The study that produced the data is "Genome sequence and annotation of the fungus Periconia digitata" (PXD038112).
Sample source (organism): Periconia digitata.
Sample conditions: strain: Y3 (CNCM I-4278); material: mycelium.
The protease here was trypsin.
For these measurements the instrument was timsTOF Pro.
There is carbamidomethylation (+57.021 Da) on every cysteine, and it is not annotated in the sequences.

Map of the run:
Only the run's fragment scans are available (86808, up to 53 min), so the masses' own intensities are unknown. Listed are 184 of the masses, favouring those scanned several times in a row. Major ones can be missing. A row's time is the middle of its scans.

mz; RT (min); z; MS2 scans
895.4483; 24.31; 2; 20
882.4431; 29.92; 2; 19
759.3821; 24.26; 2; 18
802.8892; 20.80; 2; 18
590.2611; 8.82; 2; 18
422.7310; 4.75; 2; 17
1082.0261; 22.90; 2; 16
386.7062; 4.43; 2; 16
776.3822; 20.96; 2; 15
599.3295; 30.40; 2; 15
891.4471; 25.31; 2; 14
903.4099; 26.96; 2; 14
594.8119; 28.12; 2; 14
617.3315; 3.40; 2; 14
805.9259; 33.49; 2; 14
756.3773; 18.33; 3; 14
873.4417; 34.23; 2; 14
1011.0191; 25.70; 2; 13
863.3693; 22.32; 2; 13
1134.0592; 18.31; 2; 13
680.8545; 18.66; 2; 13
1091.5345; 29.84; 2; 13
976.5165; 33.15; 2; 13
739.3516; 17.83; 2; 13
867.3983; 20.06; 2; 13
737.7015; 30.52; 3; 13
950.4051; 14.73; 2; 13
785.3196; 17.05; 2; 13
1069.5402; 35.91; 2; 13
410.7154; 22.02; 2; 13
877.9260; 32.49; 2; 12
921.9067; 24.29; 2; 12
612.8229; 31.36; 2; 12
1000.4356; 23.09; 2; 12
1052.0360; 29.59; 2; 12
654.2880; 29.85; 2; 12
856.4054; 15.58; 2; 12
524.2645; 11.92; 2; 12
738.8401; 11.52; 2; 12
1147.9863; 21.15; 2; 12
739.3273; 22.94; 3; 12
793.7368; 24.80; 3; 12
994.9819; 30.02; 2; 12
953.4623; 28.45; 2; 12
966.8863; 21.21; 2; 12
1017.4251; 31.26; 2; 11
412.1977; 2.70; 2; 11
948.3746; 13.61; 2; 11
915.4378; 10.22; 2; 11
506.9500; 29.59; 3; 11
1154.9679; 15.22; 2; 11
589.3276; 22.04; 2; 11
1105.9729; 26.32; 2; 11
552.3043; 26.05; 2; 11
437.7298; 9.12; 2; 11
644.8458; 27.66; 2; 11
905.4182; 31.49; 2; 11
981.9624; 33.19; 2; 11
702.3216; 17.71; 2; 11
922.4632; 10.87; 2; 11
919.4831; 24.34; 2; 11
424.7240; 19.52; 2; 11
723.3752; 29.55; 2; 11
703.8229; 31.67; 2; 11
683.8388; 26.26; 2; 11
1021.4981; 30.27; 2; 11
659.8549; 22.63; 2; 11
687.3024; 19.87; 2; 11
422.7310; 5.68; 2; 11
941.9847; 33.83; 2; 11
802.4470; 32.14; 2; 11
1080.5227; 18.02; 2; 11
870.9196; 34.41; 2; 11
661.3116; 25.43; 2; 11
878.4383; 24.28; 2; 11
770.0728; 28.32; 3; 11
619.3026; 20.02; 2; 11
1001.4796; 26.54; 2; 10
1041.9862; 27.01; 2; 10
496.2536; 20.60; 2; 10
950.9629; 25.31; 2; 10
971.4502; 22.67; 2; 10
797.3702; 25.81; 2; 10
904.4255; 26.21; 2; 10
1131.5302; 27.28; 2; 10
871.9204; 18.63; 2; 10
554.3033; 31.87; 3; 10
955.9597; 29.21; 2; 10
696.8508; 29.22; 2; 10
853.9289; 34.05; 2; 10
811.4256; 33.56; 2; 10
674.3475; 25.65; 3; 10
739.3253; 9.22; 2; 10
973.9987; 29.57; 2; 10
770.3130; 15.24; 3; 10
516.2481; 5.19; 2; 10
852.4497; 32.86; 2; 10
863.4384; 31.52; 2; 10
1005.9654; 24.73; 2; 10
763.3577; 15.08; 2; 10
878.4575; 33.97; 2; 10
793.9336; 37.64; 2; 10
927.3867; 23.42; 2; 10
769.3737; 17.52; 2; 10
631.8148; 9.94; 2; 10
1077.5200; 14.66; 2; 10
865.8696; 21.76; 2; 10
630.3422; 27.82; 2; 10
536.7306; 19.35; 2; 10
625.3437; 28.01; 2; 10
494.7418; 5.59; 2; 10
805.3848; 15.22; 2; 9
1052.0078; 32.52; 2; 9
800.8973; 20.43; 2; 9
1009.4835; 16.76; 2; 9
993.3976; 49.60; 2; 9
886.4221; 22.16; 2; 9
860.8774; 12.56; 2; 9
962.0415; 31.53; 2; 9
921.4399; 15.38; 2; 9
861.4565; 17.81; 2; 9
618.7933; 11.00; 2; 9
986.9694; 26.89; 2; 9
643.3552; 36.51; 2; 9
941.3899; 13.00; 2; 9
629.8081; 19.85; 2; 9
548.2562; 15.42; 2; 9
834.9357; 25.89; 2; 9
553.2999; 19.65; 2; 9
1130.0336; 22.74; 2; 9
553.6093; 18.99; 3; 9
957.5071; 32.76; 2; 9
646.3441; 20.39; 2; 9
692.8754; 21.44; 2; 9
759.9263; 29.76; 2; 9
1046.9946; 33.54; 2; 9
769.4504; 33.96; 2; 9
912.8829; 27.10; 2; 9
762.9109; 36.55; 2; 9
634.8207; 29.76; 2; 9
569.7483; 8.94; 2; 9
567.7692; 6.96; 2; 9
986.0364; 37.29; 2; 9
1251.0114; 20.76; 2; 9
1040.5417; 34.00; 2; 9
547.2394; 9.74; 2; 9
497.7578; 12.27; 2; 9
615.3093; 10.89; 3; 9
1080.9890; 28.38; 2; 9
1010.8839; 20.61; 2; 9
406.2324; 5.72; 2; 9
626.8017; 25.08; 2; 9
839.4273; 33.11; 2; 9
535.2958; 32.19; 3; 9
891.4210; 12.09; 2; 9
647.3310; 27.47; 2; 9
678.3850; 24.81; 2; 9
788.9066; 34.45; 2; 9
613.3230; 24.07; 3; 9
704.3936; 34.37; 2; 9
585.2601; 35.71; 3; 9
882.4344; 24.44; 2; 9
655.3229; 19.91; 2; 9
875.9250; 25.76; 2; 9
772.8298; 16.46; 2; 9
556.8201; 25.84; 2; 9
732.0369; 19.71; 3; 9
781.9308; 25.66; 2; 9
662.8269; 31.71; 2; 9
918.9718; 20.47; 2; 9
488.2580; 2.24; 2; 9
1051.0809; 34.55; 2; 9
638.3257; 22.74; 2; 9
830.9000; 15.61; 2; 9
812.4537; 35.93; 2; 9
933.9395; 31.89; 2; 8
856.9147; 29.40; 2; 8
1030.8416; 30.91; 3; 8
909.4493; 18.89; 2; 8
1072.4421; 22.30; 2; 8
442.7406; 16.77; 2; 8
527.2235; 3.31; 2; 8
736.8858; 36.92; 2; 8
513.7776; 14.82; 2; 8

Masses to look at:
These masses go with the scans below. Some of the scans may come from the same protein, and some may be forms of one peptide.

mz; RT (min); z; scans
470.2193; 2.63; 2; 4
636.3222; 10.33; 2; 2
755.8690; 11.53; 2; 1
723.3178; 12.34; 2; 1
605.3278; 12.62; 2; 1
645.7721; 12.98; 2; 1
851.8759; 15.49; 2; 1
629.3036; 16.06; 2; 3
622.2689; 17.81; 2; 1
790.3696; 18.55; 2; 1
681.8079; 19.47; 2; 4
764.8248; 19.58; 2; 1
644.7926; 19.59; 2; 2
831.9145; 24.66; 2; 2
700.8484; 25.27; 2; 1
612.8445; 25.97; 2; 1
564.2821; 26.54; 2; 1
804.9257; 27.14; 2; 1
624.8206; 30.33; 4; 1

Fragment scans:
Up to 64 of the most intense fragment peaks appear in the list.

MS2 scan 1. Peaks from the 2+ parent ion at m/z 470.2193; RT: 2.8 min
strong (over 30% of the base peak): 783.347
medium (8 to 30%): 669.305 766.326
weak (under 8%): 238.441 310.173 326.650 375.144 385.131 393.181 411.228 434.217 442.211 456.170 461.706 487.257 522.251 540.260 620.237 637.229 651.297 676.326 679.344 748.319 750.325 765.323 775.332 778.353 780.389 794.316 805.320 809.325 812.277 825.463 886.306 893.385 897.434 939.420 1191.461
Peptide candidates: not identified

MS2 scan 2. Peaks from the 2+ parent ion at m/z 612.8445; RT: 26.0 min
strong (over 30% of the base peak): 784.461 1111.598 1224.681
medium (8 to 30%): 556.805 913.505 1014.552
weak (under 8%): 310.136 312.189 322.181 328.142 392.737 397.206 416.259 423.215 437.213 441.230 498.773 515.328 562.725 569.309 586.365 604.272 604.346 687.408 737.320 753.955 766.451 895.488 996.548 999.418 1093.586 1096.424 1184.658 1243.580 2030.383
Peptide candidates:
1) IPTEPTAVLAGR 99%
From: BAR domain-containing protein (PDIGIT_LOCUS6515, A0A9W4UCG8)
Matched peaks:
- 1224.681: precursor
- 1111.598: y11
- 784.461: y8
- 1014.552: y10
- 913.505: y9
- 441.230: b4
- 687.408: y7
- 586.365: y6
- 515.328: y5
- 423.215: b4-H2O
- 1093.586: y11-H2O
- 416.259: y4
- 895.488: y9-H2O
- 312.189: b3
- 766.451: y8-H2O
- 996.548: y10-H2O
- 392.737: y8^2
- 498.773: y10-H2O^2

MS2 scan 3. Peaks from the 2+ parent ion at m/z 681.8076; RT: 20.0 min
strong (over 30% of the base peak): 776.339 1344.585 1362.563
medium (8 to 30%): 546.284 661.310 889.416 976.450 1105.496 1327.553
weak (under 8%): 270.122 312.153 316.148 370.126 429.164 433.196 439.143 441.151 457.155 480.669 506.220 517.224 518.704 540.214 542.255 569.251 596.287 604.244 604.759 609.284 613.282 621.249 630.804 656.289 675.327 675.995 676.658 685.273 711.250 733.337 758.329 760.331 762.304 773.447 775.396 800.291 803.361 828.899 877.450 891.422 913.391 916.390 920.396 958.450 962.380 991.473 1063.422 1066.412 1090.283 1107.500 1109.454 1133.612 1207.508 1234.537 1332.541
Peptide candidates:
1) QEESLDDLEER 90%
From: Phosphoribosylglycinamide formyltransferase (PDIGIT_LOCUS10399, A0A9W4UN56)
Matched peaks:
- 776.339: y6
- 976.450: y8
- 1105.496: y9
- 661.310: y5
- 889.416: y7
- 546.284: y4
- 433.196: y3
- 958.450: y8-H2O
- 1234.537: y10
- 457.155: b4-NH3
- 370.126: b3-NH3
- 800.291: b7-NH3
- 569.251: b5-H2O
- 316.148: SLD internal
- 685.273: b6-NH3
- 758.329: y6-H2O

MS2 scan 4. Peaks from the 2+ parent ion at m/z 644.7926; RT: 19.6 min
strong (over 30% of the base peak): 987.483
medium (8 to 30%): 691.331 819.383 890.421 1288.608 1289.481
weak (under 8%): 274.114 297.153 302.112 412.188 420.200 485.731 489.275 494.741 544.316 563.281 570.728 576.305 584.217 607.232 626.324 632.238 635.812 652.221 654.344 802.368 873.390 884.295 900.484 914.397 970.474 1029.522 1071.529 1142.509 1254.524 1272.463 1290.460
Peptide candidates:
1) DWPAQDSSINR 99%
From: BAR domain-containing protein (PDIGIT_LOCUS6515, A0A9W4UCG8)
Matched peaks:
- 987.483: y9
- 819.383: y7
- 890.421: y8
- 691.331: y6
- 576.305: y5
- 274.114: a2
- 873.390: y8-NH3
- 302.112: b2
- 802.368: y7-NH3
- 485.731: y9-NH3^2
- 489.275: y4
- 297.153: PAQ internal

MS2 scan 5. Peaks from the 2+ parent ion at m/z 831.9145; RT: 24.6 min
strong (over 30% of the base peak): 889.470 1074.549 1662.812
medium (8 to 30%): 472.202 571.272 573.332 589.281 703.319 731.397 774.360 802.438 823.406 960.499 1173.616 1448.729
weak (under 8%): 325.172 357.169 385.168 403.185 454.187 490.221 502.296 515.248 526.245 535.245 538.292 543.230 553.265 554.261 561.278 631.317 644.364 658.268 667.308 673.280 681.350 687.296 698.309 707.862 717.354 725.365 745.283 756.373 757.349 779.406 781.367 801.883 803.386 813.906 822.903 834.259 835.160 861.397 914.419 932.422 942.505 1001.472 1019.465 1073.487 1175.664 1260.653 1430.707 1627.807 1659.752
Peptide candidates:
1) DVSTSVNASASAAEVVR 99%
From: F-actin-capping protein subunit alpha (PDIGIT_LOCUS5241, A0A9W4U9P4)
Matched peaks:
- 1662.812: precursor
- 1074.549: y11
- 889.470: y9
- 1448.729: y15
- 731.397: y7
- 960.499: y10
- 802.438: y8
- 573.332: y5
- 823.406: precursor-NH3^2
- 1173.616: y12
- 774.360: b8
- 571.272: b6-H2O
- 589.281: b6
- 472.202: b5-H2O
- 703.319: b7
- 1260.653: y13
- 385.168: b4-H2O
- 822.903: precursor-H2O^2
- 932.422: b10
- 490.221: b5
- 914.419: b10-H2O
- 681.350: y14^2
- 861.397: b9
- 1019.465: b11
- 644.364: y6
- 1430.707: y15-H2O
- 942.505: y10-H2O
- 403.185: b4
- 502.296: y4
- 1073.487: b12-NH3

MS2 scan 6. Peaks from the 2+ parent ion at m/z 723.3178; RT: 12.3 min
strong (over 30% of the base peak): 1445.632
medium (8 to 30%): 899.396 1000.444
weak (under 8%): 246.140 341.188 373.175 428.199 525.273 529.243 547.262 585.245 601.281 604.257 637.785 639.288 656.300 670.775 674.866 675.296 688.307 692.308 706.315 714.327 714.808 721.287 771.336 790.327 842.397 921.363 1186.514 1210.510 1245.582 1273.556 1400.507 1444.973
Peptide candidates:
1) ATSWTGADMPSHGK 99%
From: BAR domain-containing protein (PDIGIT_LOCUS6515, A0A9W4UCG8)
Matched peaks:
- 1445.632: precursor
- 899.396: y9
- 1000.444: y10
- 771.336: y7
- 525.273: y5
- 1273.556: y12
- 714.327: precursor-H2O^2
- 1186.514: y11
- 529.243: b5-H2O
- 656.300: y6
- 428.199: b4-H2O
- 585.245: y11-NH3^2
- 639.288: y6-NH3
- 675.296: b7
- 790.327: b8
- 921.363: b9
- 341.188: y3
- 604.257: b6
- 714.808: precursor-NH3^2

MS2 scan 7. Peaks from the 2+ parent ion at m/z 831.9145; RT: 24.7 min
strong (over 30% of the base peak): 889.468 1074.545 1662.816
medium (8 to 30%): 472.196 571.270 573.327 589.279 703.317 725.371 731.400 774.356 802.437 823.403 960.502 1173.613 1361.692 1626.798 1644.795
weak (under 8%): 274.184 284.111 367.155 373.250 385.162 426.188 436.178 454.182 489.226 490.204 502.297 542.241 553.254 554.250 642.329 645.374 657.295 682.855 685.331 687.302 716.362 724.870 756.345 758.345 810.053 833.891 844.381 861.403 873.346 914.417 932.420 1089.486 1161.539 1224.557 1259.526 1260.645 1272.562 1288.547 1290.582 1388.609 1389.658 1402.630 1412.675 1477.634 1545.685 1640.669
Same precursor as scan 5 and at about the same time. Recurring here: scan 5's y5, y7, y8, y9, y10, y11, y12 and y13.
Peptide candidates:
1) DVSTSVNASASAAEVVR 99%
From: F-actin-capping protein subunit alpha (PDIGIT_LOCUS5241, A0A9W4U9P4)
Matched peaks:
- 1662.816: precursor
- 1074.545: y11
- 889.468: y9
- 802.437: y8
- 731.400: y7
- 571.270: b6-H2O
- 960.502: y10
- 774.356: b8
- 823.403: precursor-NH3^2
- 703.317: b7
- 573.327: y5
- 589.279: b6
- 472.196: b5-H2O
- 1361.692: y14
- 1173.613: y12
- 861.403: b9
- 724.870: y15^2
- 1161.539: b13
- 385.162: b4-H2O
- 1260.645: y13
- 502.297: y4
- 756.345: b8-H2O
- 844.381: b9-NH3
- 932.420: b10
- 716.362: y15-NH3^2
- 373.250: y3
- 914.417: b10-H2O
- 1272.562: b14-H2O
- 1290.582: b14
- 274.184: y2
- 1389.658: b15
- 490.204: b5

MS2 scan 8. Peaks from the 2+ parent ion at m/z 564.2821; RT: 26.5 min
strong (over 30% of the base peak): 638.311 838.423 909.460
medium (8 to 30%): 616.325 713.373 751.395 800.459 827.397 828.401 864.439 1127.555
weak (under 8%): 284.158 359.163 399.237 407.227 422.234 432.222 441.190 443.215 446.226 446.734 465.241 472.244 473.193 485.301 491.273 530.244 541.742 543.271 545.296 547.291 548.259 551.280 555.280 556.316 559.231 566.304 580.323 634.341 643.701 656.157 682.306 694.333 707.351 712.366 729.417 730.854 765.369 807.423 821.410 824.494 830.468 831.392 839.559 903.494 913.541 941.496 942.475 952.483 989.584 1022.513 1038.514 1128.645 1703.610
Peptide candidates:
1) AFASLSEGAFK 99%
From: F-actin-capping protein subunit alpha (PDIGIT_LOCUS5241, A0A9W4U9P4)
Matched peaks:
- 909.460: y9
- 838.423: y8
- 638.311: y6
- 751.395: y7
- 551.280: y5
- 1038.514: y10-H2O
- 555.280: precursor-H2O^2
- 422.234: y4
- 821.410: y8-NH3
- 359.163: b4-H2O
- 446.226: y9-H2O^2

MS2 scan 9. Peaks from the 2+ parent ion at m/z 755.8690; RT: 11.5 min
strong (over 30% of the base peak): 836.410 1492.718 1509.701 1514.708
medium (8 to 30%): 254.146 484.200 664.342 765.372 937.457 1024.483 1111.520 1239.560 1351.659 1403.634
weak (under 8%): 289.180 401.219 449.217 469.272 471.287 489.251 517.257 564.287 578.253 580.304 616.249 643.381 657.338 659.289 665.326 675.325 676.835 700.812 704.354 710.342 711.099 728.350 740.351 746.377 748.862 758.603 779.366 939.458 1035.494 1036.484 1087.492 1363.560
Peptide candidates:
1) ASLQSSTATTSSVDR 99%
From: Tetratricopeptide repeat protein 1 (PDIGIT_LOCUS6287, A0A9W4UCN0)
Matched peaks:
- 836.410: y8
- 1111.520: y11
- 1024.483: y10
- 254.146: b3-H2O
- 937.457: y9
- 765.372: y7
- 1035.494: b11
- 675.325: b7
- 676.835: y13^2
- 728.350: b8-H2O

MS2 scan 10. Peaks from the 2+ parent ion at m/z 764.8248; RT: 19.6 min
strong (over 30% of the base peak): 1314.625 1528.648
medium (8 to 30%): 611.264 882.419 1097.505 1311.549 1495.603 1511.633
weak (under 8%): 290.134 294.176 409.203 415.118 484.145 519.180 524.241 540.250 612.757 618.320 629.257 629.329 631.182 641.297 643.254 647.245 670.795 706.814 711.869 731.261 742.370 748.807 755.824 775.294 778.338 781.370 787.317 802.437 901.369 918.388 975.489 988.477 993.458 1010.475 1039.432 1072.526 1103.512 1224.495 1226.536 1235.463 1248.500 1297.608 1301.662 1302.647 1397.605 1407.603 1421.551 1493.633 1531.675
Peptide candidates:
1) MGNESQTGLSDDFK 99%
From: BAR domain-containing protein (PDIGIT_LOCUS6515, A0A9W4UCG8)
Matched peaks:
- 1528.648: precursor
- 882.419: y8
- 1097.505: y10
- 611.264: y5
- 781.370: y7
- 647.245: b6
- 1010.475: y9
- 755.824: precursor-H2O^2
- 918.388: b9
- 294.176: y2
- 993.458: y9-NH3
- 731.261: b7-NH3
- 1397.605: y13
- 519.180: b5
- 524.241: y4
- 1226.536: y11
- 409.203: y3
- 1235.463: b12
- 901.369: b9-NH3
- 787.317: b8-H2O
- 670.795: y12^2
- 540.250: y10-H2O^2
- 415.118: b4-NH3

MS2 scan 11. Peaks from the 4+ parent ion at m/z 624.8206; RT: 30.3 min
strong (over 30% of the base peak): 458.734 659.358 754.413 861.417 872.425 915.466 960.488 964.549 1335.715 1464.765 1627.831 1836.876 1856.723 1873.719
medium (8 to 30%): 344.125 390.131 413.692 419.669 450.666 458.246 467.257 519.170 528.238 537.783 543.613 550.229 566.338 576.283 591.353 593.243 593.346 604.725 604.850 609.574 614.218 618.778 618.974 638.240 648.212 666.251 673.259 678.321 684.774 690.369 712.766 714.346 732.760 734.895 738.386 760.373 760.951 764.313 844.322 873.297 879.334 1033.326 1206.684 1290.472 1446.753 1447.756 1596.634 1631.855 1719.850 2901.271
Peptide candidates: unidentified
Some peaks fit a peptide that may have been co-isolated: EDYEENKPIYSMIIK (3+), giving y5 591.353, y6 754.413, y8 964.549, y10 1206.684, y13 1627.831

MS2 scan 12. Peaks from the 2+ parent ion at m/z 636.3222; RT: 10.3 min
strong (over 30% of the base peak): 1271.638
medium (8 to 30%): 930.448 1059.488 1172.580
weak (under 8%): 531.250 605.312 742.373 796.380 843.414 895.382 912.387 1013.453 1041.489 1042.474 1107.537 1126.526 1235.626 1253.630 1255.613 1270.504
Peptide candidates:
1) VLESTHEDTIK 99%
From: F-actin-capping protein subunit alpha (PDIGIT_LOCUS5241, A0A9W4U9P4)
Matched peaks:
- 1271.638: precursor
- 1059.488: y9
- 1172.580: y10
- 930.448: y8
- 742.373: y6
- 843.414: y7
- 1042.474: y9-NH3
- 605.312: y5
- 1041.489: y9-H2O
- 796.380: b7
- 1107.537: b10-H2O

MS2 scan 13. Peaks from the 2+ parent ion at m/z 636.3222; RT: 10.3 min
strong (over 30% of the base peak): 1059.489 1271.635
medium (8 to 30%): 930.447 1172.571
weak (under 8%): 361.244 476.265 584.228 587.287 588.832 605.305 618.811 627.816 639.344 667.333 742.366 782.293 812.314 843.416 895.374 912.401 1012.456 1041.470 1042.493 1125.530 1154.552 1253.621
The same precursor as scan 12 and at about the same time. Shared peaks include that scan's y5, y6, y7, y8, y9 and y10.
Peptide candidates:
1) VLESTHEDTIK 99%
From: F-actin-capping protein subunit alpha (PDIGIT_LOCUS5241, A0A9W4U9P4)
Matched peaks:
- 1271.635: precursor
- 1059.489: y9
- 1172.571: y10
- 930.447: y8
- 742.366: y6
- 843.416: y7
- 605.305: y5
- 1041.470: y9-H2O
- 1012.456: b9
- 627.816: precursor-NH3^2
- 1125.530: b10
- 667.333: b6
- 361.244: y3
- 1154.552: y10-H2O
- 639.344: a6
- 476.265: y4

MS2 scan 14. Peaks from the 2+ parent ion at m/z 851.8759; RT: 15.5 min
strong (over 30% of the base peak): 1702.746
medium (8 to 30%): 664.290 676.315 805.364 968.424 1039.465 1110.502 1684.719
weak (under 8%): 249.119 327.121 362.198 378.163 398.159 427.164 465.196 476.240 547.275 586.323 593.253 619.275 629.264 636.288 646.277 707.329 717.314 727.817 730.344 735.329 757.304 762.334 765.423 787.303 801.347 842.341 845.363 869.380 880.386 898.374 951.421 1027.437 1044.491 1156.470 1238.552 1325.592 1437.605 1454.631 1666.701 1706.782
Peptide candidates:
1) TFESQAAYEEANTNK 99%
From: Tetratricopeptide repeat protein 1 (PDIGIT_LOCUS6287, A0A9W4UCN0)
Matched peaks:
- 1702.746: precursor
- 1039.465: y9
- 805.364: y7
- 664.290: b6
- 1110.502: y10
- 968.424: y8
- 676.315: y6
- 1238.552: y11
- 593.253: b5
- 735.329: b7
- 646.277: b6-H2O
- 1437.605: y13-NH3
- 547.275: y5
- 717.314: b7-H2O
- 727.817: y13^2
- 249.119: b2
- 1156.470: b10
- 465.196: b4
- 1325.592: y12
- 1027.437: b9
- 880.386: b8-H2O
- 951.421: y8-NH3
- 1454.631: y13
- 378.163: b3
- 476.240: y4
- 801.347: y14^2
- 362.198: y3
- 898.374: b8
- 707.329: a7

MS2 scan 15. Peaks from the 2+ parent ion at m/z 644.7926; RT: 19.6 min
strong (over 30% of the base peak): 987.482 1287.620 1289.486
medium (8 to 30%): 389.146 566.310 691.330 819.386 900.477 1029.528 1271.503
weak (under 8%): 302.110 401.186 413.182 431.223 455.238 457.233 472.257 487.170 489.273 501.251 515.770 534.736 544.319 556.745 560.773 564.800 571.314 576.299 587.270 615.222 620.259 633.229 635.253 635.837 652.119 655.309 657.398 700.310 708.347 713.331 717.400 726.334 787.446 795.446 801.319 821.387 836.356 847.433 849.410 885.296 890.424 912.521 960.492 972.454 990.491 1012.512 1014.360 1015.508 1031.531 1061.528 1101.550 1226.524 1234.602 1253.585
Same precursor as scan 4 and at about the same time. Recurring here: that scan's b2, y4, y5, y6, y7, y8 and y9.
Peptide candidates:
1) DWPAQDSSINR 99%
From: BAR domain-containing protein (PDIGIT_LOCUS6515, A0A9W4UCG8)
Matched peaks:
- 987.482: y9
- 691.330: y6
- 819.386: y7
- 890.424: y8
- 302.110: b2
- 489.273: y4
- 576.299: y5

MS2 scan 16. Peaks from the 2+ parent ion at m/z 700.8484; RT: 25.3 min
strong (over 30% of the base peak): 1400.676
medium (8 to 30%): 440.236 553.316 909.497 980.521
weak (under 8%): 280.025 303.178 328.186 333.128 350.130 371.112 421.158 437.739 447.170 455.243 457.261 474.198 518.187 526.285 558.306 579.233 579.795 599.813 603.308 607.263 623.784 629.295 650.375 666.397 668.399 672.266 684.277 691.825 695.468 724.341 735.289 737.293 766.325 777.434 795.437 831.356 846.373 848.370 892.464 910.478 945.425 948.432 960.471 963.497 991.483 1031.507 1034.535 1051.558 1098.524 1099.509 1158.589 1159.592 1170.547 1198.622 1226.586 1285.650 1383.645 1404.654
Peptide candidates:
1) DSFAANELIHAGR 99%
From: Uncharacterized protein (PDIGIT_LOCUS1766, A0A9W4XHI2)
Matched peaks:
- 1400.676: precursor
- 980.521: y9
- 440.236: y4
- 909.497: y8
- 553.316: y5
- 666.397: y6
- 599.813: y11^2
- 526.285: y10^2
- 963.497: y9-NH3
- 795.437: y7
- 1051.558: y10
- 1285.650: y12
- 474.198: b5-H2O
- 831.356: b8-NH3
- 303.178: y3
- 777.434: y7-H2O
- 892.464: y8-NH3
- 455.243: y8^2
- 350.130: b3
- 691.825: precursor-H2O^2
- 1198.622: y11
- 735.289: b7
- 1226.586: b12
- 848.370: b8
- 1098.524: b10
- 1034.535: y10-NH3

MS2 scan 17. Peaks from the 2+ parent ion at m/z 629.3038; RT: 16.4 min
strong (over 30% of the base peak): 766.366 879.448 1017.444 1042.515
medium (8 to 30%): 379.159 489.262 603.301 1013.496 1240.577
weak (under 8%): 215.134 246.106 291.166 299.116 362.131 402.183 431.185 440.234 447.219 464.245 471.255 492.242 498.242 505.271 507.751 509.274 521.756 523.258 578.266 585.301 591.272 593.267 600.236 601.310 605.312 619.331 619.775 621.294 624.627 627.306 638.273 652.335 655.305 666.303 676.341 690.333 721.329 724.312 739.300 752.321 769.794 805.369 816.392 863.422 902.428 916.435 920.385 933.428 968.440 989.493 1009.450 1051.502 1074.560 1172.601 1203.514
Peptide candidates:
1) SQYIYNPTSGK 99%
From: F-actin-capping protein subunit alpha (PDIGIT_LOCUS5241, A0A9W4U9P4)
Matched peaks:
- 766.366: y7
- 1042.515: y9
- 879.448: y8
- 603.301: y6
- 489.262: y5
- 379.159: b3
- 492.242: b4
- 521.756: y9^2
- 585.301: y6-H2O
- 291.166: y3
- 471.255: y5-H2O
- 246.106: TSG internal
- 464.245: a4
- 627.306: a5
- 655.305: b5
- 362.131: b3-NH3
- 638.273: b5-NH3
- 752.321: b6-NH3
- 440.234: y8^2

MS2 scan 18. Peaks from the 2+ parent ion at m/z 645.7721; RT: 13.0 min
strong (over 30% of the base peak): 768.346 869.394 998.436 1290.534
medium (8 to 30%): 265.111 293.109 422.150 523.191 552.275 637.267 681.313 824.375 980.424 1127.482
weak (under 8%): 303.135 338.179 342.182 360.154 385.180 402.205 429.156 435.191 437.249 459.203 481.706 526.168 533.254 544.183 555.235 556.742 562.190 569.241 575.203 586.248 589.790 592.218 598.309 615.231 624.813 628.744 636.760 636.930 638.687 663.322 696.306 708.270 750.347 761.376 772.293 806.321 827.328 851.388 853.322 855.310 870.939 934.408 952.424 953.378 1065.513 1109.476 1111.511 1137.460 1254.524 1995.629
Peptide candidates:
1) YEETSEDVYR 99%
From: BAR domain-containing protein (PDIGIT_LOCUS6515, A0A9W4UCG8)
Matched peaks:
- 998.436: y8
- 768.346: y6
- 869.394: y7
- 1290.534: precursor
- 1127.482: y9
- 681.313: y5
- 980.424: y8-H2O
- 293.109: b2
- 637.267: precursor-NH3^2
- 552.275: y4
- 422.150: b3
- 523.191: b4
- 555.235: y9-H2O^2
- 437.249: y3
- 1109.476: y9-H2O
- 851.388: y7-H2O
- 750.347: y6-H2O
- 592.218: b5-H2O
- 636.760: precursor-H2O^2
- 338.179: y2
- 953.378: b8

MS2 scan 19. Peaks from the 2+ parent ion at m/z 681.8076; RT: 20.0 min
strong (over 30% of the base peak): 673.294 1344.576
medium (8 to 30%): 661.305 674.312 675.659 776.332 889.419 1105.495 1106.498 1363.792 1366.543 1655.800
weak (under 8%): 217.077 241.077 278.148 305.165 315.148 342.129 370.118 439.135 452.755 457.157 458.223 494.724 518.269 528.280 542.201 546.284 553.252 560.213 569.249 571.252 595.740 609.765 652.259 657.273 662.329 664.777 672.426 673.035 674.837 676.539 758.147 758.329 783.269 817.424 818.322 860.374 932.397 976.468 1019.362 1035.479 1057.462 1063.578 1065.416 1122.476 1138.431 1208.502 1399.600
Same precursor as scan 3 and at about the same time. The peaks in common include that scan's y4, y5, y6, y7, y8 and y9.
Peptide candidates:
1) QEESLDDLEER 90%
From: Phosphoribosylglycinamide formyltransferase (PDIGIT_LOCUS10399, A0A9W4UN56)
Matched peaks:
- 673.294: precursor-NH3^2
- 889.419: y7
- 776.332: y6
- 1106.498: y9 isotope
- 1105.495: y9
- 661.305: y5
- 758.329: y6-H2O
- 370.118: b3-NH3
- 976.468: y8
- 546.284: y4
- 569.249: b5-H2O
- 553.252: y9^2
- 457.157: b4-NH3
- 528.280: y4-H2O
- 241.077: b2-NH3

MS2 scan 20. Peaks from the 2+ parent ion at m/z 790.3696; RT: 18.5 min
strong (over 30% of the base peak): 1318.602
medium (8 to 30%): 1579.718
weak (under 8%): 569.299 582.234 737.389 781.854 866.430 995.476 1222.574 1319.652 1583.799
Peptide candidates:
1) FNPPEEEPAPEPAR 90%
From: BAR domain-containing protein (PDIGIT_LOCUS6515, A0A9W4UCG8)
Matched peaks:
- 1579.718: precursor
- 737.389: y7
- 995.476: y9
- 781.854: precursor-NH3^2
- 866.430: y8
- 569.299: y5
- 582.234: PPEEE internal

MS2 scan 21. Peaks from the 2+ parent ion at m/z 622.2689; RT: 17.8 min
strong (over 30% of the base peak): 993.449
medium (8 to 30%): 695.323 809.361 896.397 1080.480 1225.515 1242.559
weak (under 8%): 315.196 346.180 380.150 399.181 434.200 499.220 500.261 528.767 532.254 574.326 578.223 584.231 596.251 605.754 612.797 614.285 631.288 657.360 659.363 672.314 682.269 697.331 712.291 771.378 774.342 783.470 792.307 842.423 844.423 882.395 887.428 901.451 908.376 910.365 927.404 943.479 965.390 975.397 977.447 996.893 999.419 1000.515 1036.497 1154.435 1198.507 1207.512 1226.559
Peptide candidates:
1) YSPSNYWNGR 99%
From: F-actin-capping protein subunit alpha (PDIGIT_LOCUS5241, A0A9W4U9P4)
Matched peaks:
- 993.449: y8
- 896.397: y7
- 809.361: y6
- 1080.480: y9
- 695.323: y5
- 346.180: y3
- 712.291: b6

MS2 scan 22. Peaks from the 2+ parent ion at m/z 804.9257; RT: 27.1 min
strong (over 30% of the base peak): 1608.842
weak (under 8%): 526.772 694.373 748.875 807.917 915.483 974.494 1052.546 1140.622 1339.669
Peptide candidates:
1) IGVVGMHGAEAALEVR 60%
From: Uncharacterized protein (PDIGIT_LOCUS1766, A0A9W4XHI2), if the peptide is right
Matched peaks:
- 1608.842: precursor
- 1339.669: y13
- 915.483: y9
- 1052.546: y10
- 526.772: y10^2
- 694.373: b7

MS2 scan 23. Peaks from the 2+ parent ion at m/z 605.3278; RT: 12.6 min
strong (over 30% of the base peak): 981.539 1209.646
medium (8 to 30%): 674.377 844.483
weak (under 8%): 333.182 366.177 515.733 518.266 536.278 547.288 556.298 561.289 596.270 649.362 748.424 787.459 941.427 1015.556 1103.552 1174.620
Peptide candidates:
1) VEHGLIVEGTR 99%
From: Phosphoribosylglycinamide formyltransferase (PDIGIT_LOCUS10399, A0A9W4UN56)
Matched peaks:
- 1209.646: precursor
- 981.539: y9
- 844.483: y8
- 674.377: y6
- 561.289: y5
- 787.459: y7
- 536.278: b5
- 366.177: b3
- 547.288: y10-NH3^2
- 518.266: b5-H2O
- 748.424: b7
- 649.362: b6
- 333.182: y3

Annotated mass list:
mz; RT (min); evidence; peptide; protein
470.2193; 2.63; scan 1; unlabelled; -
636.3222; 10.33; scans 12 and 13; VLESTHEDTIK; F-actin-capping protein subunit alpha (A0A9W4U9P4)
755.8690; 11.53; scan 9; ASLQSSTATTSSVDR; Tetratricopeptide repeat protein 1 (A0A9W4UCN0)
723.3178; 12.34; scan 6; ATSWTGADMPSHGK; BAR domain-containing protein (A0A9W4UCG8)
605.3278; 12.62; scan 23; VEHGLIVEGTR; Phosphoribosylglycinamide formyltransferase (A0A9W4UN56)
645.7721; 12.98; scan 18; YEETSEDVYR; BAR domain-containing protein (A0A9W4UCG8)
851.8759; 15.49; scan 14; TFESQAAYEEANTNK; Tetratricopeptide repeat protein 1 (A0A9W4UCN0)
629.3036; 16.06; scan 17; SQYIYNPTSGK; F-actin-capping protein subunit alpha (A0A9W4U9P4)
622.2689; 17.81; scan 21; YSPSNYWNGR; F-actin-capping protein subunit alpha (A0A9W4U9P4)
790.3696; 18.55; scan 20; FNPPEEEPAPEPAR; BAR domain-containing protein (A0A9W4UCG8)
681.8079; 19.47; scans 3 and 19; QEESLDDLEER; Phosphoribosylglycinamide formyltransferase (A0A9W4UN56)
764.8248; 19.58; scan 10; MGNESQTGLSDDFK; BAR domain-containing protein (A0A9W4UCG8)
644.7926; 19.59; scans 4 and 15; DWPAQDSSINR; BAR domain-containing protein (A0A9W4UCG8)
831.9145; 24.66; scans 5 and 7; DVSTSVNASASAAEVVR; F-actin-capping protein subunit alpha (A0A9W4U9P4)
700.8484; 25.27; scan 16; DSFAANELIHAGR; Uncharacterized protein (A0A9W4XHI2)
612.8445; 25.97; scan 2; IPTEPTAVLAGR; BAR domain-containing protein (A0A9W4UCG8)
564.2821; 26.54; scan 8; AFASLSEGAFK; F-actin-capping protein subunit alpha (A0A9W4U9P4)
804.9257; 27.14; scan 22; IGVVGMHGAEAALEVR (uncertain); Uncharacterized protein (A0A9W4XHI2), if the peptide is right
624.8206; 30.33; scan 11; unlabelled; -

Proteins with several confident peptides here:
- Scans 2, 4, 6, 10, 15, 18 and 20: 6 peptides of BAR domain-containing protein (PDIGIT_LOCUS6515, A0A9W4UCG8). These scans cover residues 18-31, 178-187, 227-237, 253-266, 320-331 and 377-390 of its 424 residues.
- Scans 3, 19 and 23: 2 peptides of Phosphoribosylglycinamide formyltransferase (PDIGIT_LOCUS10399, A0A9W4UN56). These scans cover residues 185-195 and 199-209 of its 217 residues.
- Scans 5, 7, 8, 12, 13, 17 and 21: 5 peptides of F-actin-capping protein subunit alpha (PDIGIT_LOCUS5241, A0A9W4U9P4). These scans cover residues 101-111, 150-159, 162-172, 196-212 and 228-238 of its 272 residues.
- Scans 9 and 14: 2 peptides of Tetratricopeptide repeat protein 1 (PDIGIT_LOCUS6287, A0A9W4UCN0). These scans cover residues 177-191 and 945-959 of its 1178 residues.